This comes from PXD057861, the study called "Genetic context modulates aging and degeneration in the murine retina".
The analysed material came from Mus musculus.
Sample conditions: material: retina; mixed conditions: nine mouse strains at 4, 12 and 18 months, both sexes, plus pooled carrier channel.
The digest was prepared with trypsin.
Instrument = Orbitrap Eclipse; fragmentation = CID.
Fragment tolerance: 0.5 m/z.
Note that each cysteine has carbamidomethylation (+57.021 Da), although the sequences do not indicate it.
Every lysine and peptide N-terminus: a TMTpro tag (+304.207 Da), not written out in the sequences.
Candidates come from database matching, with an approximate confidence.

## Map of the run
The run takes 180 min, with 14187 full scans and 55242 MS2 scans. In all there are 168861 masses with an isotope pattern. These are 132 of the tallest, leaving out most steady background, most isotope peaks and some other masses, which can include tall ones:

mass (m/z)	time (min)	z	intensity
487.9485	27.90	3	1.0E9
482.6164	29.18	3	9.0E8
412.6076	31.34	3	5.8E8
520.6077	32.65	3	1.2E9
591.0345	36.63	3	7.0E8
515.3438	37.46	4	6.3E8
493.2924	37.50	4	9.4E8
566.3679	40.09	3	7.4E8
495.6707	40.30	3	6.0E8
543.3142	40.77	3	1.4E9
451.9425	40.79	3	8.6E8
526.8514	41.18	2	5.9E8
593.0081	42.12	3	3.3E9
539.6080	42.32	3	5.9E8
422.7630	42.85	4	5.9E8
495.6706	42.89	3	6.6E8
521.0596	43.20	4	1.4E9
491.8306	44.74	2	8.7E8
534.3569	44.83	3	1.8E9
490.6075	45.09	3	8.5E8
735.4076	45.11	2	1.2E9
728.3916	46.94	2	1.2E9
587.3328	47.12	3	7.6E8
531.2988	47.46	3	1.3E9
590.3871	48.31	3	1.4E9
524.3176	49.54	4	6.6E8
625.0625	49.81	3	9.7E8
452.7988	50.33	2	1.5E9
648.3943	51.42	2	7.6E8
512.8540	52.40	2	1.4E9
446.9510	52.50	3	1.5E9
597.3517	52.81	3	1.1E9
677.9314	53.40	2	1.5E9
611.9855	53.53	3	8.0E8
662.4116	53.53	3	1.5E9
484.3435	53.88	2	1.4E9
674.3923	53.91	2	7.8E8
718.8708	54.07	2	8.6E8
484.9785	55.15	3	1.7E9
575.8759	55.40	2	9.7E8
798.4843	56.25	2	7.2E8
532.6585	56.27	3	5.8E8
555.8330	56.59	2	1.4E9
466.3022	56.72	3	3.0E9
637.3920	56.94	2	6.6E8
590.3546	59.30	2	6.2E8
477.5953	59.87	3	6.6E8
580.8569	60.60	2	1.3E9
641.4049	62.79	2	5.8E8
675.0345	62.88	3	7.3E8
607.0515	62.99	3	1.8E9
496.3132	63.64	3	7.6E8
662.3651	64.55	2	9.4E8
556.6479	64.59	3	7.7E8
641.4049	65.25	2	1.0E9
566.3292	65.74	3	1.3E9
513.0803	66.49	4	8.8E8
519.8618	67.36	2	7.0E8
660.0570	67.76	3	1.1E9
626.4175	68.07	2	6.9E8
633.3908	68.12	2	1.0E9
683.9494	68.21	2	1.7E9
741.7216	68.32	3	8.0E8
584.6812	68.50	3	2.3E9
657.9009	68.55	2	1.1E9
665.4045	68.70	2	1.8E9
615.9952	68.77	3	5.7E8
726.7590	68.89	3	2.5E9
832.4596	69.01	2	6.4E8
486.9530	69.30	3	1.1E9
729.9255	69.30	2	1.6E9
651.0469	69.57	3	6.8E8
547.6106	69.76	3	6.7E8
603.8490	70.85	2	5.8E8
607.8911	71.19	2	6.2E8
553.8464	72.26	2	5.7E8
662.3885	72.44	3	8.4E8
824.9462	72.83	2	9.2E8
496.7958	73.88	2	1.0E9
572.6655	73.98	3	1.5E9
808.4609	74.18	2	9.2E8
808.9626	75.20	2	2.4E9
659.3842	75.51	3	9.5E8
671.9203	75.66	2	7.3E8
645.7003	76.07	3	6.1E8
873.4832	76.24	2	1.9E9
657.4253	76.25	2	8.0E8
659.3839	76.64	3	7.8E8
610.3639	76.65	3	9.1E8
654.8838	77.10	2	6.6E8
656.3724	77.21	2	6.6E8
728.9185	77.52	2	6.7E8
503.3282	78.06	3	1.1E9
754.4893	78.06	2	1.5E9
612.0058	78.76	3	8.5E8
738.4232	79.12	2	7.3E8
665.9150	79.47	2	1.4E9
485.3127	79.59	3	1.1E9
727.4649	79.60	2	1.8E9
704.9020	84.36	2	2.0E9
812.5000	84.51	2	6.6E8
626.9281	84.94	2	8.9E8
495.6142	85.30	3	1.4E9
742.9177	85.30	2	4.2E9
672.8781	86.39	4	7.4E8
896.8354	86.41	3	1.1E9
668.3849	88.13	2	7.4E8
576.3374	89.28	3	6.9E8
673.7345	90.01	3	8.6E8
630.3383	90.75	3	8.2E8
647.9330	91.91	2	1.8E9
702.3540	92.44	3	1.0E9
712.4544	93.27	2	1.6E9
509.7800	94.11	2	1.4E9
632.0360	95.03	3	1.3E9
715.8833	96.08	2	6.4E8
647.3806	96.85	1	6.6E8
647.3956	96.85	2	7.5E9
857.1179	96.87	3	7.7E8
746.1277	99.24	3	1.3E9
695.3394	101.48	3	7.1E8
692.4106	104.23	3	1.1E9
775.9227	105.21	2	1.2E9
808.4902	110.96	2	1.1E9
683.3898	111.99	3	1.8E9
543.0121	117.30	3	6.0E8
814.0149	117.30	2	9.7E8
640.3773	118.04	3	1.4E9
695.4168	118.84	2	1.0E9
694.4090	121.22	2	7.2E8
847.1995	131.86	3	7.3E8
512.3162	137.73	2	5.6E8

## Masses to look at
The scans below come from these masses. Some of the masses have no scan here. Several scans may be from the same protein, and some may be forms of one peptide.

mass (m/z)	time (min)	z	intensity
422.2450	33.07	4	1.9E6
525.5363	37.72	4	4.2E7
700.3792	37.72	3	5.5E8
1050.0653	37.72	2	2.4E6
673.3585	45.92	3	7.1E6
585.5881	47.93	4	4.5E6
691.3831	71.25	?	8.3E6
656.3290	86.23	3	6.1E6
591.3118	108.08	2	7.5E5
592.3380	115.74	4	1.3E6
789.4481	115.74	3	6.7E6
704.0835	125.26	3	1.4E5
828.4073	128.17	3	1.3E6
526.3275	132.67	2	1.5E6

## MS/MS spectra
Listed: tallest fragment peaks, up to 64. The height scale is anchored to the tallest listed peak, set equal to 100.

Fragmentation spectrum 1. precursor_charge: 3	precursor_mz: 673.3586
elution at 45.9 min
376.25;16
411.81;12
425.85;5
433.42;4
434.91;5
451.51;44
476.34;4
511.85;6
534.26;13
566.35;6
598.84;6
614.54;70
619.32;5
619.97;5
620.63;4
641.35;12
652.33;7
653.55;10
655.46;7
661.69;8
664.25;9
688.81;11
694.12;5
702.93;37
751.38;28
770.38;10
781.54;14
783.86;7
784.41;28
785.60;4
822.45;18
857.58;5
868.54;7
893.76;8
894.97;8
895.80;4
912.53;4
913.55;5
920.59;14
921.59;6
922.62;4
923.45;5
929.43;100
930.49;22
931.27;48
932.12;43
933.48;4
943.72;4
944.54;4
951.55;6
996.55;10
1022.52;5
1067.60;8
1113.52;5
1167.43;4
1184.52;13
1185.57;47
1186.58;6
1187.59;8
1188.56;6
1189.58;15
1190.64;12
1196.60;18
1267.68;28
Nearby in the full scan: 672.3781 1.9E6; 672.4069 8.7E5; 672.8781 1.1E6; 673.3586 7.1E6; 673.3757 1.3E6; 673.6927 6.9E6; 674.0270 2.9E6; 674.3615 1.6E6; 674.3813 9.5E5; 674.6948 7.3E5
First choice: FNSQSQAEAHYK 99%
Peak identities:
* 451.51 = y1
* 614.54 = y2
* 751.38 = y3
* 376.25 = y3++
* 822.45 = y4
* 411.81 = y4++
* 951.55 = y5
* 476.34 = y5++
* 1022.52 = y6
* 511.85 = y6++
* 619.32 = y8++
* 783.86 = y11++
* 566.35 = b2
* 653.55 = b3
* 781.54 = b4
* 868.54 = b5
* 996.55 = b6
* 1067.60 = b7
* 534.26 = b7++
* 1196.60 = b8
* 598.84 = b8++
* 1267.68 = b9
* 702.93 = b10++
* 433.42 = y1-H2O
* 933.48 = y5-H2O

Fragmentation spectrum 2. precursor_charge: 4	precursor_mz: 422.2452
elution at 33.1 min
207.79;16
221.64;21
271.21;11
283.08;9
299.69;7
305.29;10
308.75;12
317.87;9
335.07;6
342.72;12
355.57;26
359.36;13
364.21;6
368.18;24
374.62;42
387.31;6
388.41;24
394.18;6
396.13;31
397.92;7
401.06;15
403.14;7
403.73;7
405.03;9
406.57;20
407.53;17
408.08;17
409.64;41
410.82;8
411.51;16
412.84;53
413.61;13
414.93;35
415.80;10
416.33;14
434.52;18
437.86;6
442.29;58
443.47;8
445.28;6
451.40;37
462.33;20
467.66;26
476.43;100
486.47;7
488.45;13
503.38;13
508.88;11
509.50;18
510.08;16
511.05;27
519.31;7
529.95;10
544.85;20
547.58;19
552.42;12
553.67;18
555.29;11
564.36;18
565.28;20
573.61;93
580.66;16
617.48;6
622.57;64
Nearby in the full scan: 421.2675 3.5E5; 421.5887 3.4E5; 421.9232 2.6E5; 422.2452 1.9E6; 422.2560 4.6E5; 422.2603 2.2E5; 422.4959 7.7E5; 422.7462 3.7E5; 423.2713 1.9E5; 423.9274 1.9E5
First choice: HVGTDHLGNK 99%
Peak identities:
* 451.40 = y1
* 565.28 = y2
* 622.57 = y3
* 544.85 = y7++
* 573.61 = y8++
* 442.29 = b1
* 299.69 = b3++
* 408.08 = b5++
* 476.43 = b6++
* 374.62 = b8+++
* 412.84 = b9+++
* 443.47 = b1 isotope

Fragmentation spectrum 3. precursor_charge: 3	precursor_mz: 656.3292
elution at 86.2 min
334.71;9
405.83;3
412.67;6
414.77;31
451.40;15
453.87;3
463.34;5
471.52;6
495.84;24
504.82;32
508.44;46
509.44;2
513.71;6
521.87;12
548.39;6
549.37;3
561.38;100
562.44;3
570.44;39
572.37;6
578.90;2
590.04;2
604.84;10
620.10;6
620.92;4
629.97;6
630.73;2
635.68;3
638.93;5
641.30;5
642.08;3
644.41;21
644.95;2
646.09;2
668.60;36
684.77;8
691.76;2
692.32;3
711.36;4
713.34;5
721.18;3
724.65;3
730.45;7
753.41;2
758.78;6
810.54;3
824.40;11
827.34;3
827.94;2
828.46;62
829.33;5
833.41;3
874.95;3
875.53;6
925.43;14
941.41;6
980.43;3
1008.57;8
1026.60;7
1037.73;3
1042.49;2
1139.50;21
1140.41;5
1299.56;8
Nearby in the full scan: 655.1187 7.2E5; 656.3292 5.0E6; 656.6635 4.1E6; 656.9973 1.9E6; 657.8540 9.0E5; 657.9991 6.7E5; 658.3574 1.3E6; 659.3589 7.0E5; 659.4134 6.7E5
First choice: N(+0.98)CMLTTLCCGK 95%
Peak identities:
* 451.40 = y1
* 508.44 = y2
* 668.60 = y3
* 334.71 = y3++
* 828.46 = y4
* 414.77 = y4++
* 941.41 = y5
* 471.52 = y5++
* 1042.49 = y6
* 521.87 = y6++
* 572.37 = y7++
* 711.36 = b3
* 824.40 = b4
* 925.43 = b5
* 1026.60 = b6
* 1139.50 = b7
* 570.44 = b7++
* 1299.56 = b8
* 730.45 = b9++
* 504.82 = b6-H2O++
* 561.38 = b7-H2O++
* 509.44 = y2 isotope
* 829.33 = y4 isotope
* 1140.41 = b7 isotope

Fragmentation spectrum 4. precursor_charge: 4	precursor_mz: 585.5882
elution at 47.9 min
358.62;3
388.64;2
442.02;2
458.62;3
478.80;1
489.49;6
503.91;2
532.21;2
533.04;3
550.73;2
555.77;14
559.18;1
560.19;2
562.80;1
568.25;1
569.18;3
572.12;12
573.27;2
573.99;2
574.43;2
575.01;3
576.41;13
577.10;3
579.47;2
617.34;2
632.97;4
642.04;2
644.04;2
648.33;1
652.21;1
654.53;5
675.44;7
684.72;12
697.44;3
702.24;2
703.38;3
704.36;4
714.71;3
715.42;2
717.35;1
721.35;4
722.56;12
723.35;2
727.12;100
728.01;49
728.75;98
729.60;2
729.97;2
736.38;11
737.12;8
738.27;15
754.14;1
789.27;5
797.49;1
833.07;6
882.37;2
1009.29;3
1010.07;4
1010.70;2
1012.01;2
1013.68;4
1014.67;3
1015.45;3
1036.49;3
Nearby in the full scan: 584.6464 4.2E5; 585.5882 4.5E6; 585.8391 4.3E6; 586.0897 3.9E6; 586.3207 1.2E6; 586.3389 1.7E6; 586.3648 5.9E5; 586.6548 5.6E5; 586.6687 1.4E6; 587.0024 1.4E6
First choice: TKRPVISCNVCQIR 90%
Peak identities:
* 576.41 = y4
* 675.44 = y5
* 1036.49 = y8
* 833.07 = b9++
* 555.77 = b9+++
* 722.56 = b13+++

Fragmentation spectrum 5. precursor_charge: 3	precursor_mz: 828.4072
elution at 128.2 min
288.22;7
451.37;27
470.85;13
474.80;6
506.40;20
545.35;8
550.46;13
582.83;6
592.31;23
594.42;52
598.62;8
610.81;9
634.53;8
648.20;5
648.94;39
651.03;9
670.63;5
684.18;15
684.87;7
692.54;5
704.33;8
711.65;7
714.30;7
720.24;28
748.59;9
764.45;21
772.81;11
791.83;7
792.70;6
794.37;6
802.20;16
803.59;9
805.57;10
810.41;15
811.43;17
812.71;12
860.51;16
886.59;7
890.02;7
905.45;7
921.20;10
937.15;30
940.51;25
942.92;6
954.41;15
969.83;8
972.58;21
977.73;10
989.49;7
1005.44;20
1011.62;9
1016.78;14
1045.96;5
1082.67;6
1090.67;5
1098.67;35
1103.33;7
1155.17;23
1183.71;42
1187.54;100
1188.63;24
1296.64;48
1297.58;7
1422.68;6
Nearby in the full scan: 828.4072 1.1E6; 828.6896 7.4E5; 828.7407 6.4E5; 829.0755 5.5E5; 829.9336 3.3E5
First choice: EVDYEAGDIPTEWEAWIR 99%
Peak identities:
* 288.22 = y2
* 545.35 = y4
* 860.51 = y6
* 989.49 = y7
* 1090.67 = y8
* 1187.54 = y9
* 594.42 = y9++
* 651.03 = y10++
* 772.81 = y13++
* 811.43 = b4
* 940.51 = b5
* 470.85 = b5++
* 1011.62 = b6
* 506.40 = b6++
* 1183.71 = b8
* 592.31 = b8++
* 1296.64 = b9
* 648.94 = b9++
* 812.71 = b12++
* 905.45 = b13++
* 1005.44 = b15++
* 1098.67 = b16++
* 1155.17 = b17++
* 972.58 = y7-NH3
* 803.59 = b12-H2O++
* 1188.63 = y9 isotope
* 1297.58 = b9 isotope

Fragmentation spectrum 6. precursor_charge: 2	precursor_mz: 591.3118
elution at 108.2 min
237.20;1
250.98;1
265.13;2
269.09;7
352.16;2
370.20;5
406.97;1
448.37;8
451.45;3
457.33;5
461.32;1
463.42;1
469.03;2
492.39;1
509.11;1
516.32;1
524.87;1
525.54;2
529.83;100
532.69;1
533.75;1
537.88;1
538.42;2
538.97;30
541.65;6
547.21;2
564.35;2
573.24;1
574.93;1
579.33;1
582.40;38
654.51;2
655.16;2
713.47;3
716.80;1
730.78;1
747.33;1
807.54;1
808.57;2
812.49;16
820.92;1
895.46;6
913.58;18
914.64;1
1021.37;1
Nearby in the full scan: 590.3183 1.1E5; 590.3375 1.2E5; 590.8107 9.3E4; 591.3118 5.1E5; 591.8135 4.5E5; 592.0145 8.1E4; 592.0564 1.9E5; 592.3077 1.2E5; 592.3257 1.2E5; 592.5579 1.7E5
First choice: GFGFVTYS 99%
Peak identities:
* 269.09 = y2
* 370.20 = y3
* 713.47 = b4
* 812.49 = b5
* 913.58 = b6
* 352.16 = y3-H2O
* 895.46 = b6-H2O
* 582.40 = p-H2O++
* 914.64 = b6 isotope

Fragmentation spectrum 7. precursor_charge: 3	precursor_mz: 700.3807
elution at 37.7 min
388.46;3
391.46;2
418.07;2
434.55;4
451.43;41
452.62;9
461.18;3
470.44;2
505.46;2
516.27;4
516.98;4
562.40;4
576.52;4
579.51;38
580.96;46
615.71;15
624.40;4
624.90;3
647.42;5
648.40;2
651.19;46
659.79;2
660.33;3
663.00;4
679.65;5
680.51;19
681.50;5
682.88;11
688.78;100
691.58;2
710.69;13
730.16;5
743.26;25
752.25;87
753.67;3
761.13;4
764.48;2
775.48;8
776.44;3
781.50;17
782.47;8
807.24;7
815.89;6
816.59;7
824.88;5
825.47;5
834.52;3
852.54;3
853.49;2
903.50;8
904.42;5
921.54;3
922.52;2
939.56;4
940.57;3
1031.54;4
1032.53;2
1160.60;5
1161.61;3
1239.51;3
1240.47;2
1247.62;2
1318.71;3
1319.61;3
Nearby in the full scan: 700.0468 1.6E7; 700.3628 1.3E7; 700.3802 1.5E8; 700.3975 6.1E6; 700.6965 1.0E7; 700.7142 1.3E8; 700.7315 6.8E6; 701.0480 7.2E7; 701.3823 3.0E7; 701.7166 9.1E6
First choice: EAAAQQQESATTQK 99%
Peak identities:
* 451.43 = y1
* 579.51 = y2
* 680.51 = y3
* 781.50 = y4
* 852.54 = y5
* 939.56 = y6
* 470.44 = y6++
* 663.00 = y9++
* 505.46 = b2
* 576.52 = b3
* 647.42 = b4
* 775.48 = b5
* 903.50 = b6
* 1031.54 = b7
* 1160.60 = b8
* 580.96 = b8++
* 1247.62 = b9
* 624.40 = b9++
* 1318.71 = b10
* 710.69 = b11++
* 761.13 = b12++
* 562.40 = y2-NH3
* 834.52 = y5-H2O
* 921.54 = y6-H2O
* 651.19 = b10-H2O++
* 752.25 = b12-H2O++
* 615.71 = b9-H2O++ or b9-NH3++
* 452.62 = y1 isotope
* 648.40 = b4 isotope
* 681.50 = y3 isotope
* 776.44 = b5 isotope
* 782.47 = y4 isotope
* 853.49 = y5 isotope
* 904.42 = b6 isotope
* 922.52 = y6-H2O isotope
* 940.57 = y6 isotope
* 1032.53 = b7 isotope
* 1161.61 = b8 isotope

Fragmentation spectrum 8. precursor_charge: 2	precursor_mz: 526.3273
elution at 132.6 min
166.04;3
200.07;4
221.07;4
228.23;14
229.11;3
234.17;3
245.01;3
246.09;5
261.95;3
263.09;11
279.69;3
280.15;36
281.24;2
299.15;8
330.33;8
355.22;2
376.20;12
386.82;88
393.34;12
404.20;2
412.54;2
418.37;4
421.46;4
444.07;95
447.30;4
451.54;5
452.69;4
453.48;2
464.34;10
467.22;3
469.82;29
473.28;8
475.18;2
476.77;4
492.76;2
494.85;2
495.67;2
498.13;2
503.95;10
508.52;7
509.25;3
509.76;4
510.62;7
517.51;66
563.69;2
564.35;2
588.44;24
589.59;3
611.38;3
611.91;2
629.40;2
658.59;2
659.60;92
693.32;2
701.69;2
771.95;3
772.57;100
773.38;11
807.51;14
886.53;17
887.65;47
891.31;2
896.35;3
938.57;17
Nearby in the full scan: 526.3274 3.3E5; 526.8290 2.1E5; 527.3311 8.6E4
First choice: IAVLANF 75% / another sequence or form 25%
Peak identities:
* 166.04 = y1
* 280.15 = y2
* 464.34 = y4
* 418.37 = b1
* 588.44 = b3
* 772.57 = b5
* 886.53 = b6
* 263.09 = y2-NH3
* 447.30 = y4-NH3
* 517.51 = p-H2O++
* 589.59 = b3 isotope
* 773.38 = b5 isotope

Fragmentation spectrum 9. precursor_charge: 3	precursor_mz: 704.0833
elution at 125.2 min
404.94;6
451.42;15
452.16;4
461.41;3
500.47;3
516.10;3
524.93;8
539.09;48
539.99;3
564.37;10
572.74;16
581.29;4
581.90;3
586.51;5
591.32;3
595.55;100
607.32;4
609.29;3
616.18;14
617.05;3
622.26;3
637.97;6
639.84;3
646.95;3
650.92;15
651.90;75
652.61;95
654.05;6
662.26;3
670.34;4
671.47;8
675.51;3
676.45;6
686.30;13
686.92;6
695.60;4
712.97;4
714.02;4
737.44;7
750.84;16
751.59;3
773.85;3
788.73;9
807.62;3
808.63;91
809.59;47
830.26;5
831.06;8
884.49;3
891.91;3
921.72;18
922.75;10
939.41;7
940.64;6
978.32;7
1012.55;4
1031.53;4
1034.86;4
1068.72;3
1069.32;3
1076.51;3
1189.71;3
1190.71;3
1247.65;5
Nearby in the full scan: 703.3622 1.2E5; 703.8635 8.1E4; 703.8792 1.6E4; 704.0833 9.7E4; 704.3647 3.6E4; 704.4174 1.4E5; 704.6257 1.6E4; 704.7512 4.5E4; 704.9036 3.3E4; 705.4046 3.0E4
First choice: EWFTAHIIPFLK 99%
Peak identities:
* 451.42 = y1
* 564.37 = y2
* 808.63 = y4
* 921.72 = y5
* 1034.86 = y6
* 539.09 = b6++
* 1189.71 = b7
* 595.55 = b7++
* 651.90 = b8++
* 809.59 = y4 isotope
* 922.75 = y5 isotope
* 1190.71 = b7 isotope

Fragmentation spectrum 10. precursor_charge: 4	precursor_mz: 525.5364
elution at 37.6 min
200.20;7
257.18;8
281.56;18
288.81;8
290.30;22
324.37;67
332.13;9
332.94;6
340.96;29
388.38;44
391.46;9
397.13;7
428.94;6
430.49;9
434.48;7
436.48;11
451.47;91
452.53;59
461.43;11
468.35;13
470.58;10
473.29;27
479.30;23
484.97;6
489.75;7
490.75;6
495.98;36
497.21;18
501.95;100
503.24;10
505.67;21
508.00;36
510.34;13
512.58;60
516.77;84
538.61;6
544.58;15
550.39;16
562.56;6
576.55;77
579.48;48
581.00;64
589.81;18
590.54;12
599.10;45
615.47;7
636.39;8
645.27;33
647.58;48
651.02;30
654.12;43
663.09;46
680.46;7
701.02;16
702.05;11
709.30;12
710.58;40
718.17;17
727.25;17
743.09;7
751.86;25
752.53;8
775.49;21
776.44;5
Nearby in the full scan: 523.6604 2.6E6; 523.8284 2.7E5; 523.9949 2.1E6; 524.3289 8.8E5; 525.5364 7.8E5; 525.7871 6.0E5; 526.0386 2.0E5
The same neutral mass as scan 7, at another charge and at about the same time. Shared peaks include scan 7's b5, b8++, b11++, y1, y2, y3, y6++ and y9++.
First choice: EAAAQQQESATTQK 99%
Peak identities:
* 451.47 = y1
* 579.48 = y2
* 290.30 = y2++
* 680.46 = y3
* 340.96 = y3++
* 391.46 = y4++
* 470.58 = y6++
* 599.10 = y8++
* 663.09 = y9++
* 727.25 = y10++
* 576.55 = b3
* 647.58 = b4
* 775.49 = b5
* 516.77 = b7++
* 581.00 = b8++
* 710.58 = b11++
* 562.56 = y2-NH3
* 615.47 = b9-H2O++
* 651.02 = b10-H2O++
* 776.44 = b5 isotope

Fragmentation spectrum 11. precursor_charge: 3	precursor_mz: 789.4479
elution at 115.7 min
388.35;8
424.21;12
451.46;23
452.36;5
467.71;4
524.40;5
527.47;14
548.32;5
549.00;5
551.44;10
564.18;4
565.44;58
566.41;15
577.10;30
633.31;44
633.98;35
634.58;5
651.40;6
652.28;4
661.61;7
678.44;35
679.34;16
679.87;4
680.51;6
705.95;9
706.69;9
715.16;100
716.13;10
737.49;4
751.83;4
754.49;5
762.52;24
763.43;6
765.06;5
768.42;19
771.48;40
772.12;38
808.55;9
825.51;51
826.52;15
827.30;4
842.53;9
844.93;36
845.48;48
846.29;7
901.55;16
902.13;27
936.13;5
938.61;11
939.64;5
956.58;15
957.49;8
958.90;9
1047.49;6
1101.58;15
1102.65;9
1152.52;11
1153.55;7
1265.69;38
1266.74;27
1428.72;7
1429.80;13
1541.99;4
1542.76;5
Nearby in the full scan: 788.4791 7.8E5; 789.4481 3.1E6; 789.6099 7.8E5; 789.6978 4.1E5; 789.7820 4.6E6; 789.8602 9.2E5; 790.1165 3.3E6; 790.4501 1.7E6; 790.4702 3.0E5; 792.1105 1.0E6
First choice: SSSIYNPVIYIM(+15.99)LNK 99%
Peak identities:
* 565.44 = y2
* 678.44 = y3
* 825.51 = y4
* 938.61 = y5
* 1101.58 = y6
* 551.44 = y6++
* 842.53 = b5
* 956.58 = b6
* 527.47 = b7++
* 1152.52 = b8
* 577.10 = b8++
* 1265.69 = b9
* 633.31 = b9++
* 1428.72 = b10
* 715.16 = b10++
* 1541.99 = b11
* 771.48 = b11++
* 958.90 = b14++
* 808.55 = y4-NH3
* 762.52 = b11-H2O++
* 651.40 = a4
* 451.46 = y1 or a2
* 705.95 = y9++ or b10-H2O++
* 844.93 = b12++ or y11++
* 826.52 = y4 isotope
* 939.64 = y5 isotope
* 957.49 = b6 isotope
* 1102.65 = y6 isotope
* 1153.55 = b8 isotope
* 1266.74 = b9 isotope

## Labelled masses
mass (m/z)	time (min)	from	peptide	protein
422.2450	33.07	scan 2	HVGTDHLGNK	Ndufaf2
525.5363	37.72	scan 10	EAAAQQQESATTQK	Rho
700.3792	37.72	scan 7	EAAAQQQESATTQK	Rho
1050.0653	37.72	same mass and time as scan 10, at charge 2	EAAAQQQESATTQK	Rho
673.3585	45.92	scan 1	FNSQSQAEAHYK	Znf385a
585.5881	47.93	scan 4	TKRPVISCNVCQIR	Znf385a
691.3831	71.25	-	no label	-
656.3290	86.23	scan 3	N(+0.98)CMLTTLCCGK	Rho
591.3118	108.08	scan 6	GFGFVTYS	Hnrnpa3
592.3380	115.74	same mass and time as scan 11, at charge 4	SSSIYNPVIYIM(+15.99)LNK	Rho
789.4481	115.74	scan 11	SSSIYNPVIYIM(+15.99)LNK	Rho
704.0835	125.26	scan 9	EWFTAHIIPFLK	Ppt1
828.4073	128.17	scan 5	EVDYEAGDIPTEWEAWIR	Ndufaf2
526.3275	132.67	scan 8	IAVLANF (uncertain)	-

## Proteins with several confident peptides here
- Scans 1 and 4: 2 peptides of Zinc finger protein 385A (Znf385a, Q8VD12). These scans cover residues 69-94 of its 386 residues.
- Scans 2 and 5: 2 peptides of NADH dehydrogenase [ubiquinone] 1 alpha subcomplex assembly factor 2 (Ndufaf2, Q59J78). These scans cover residues 22-31 and 59-76 of its 168 residues.
- Scans 3, 7, 10 and 11: 3 peptides of Rhodopsin (Rho, P15409). These scans cover residues 232-245, 297-311 and 315-325 of its 348 residues.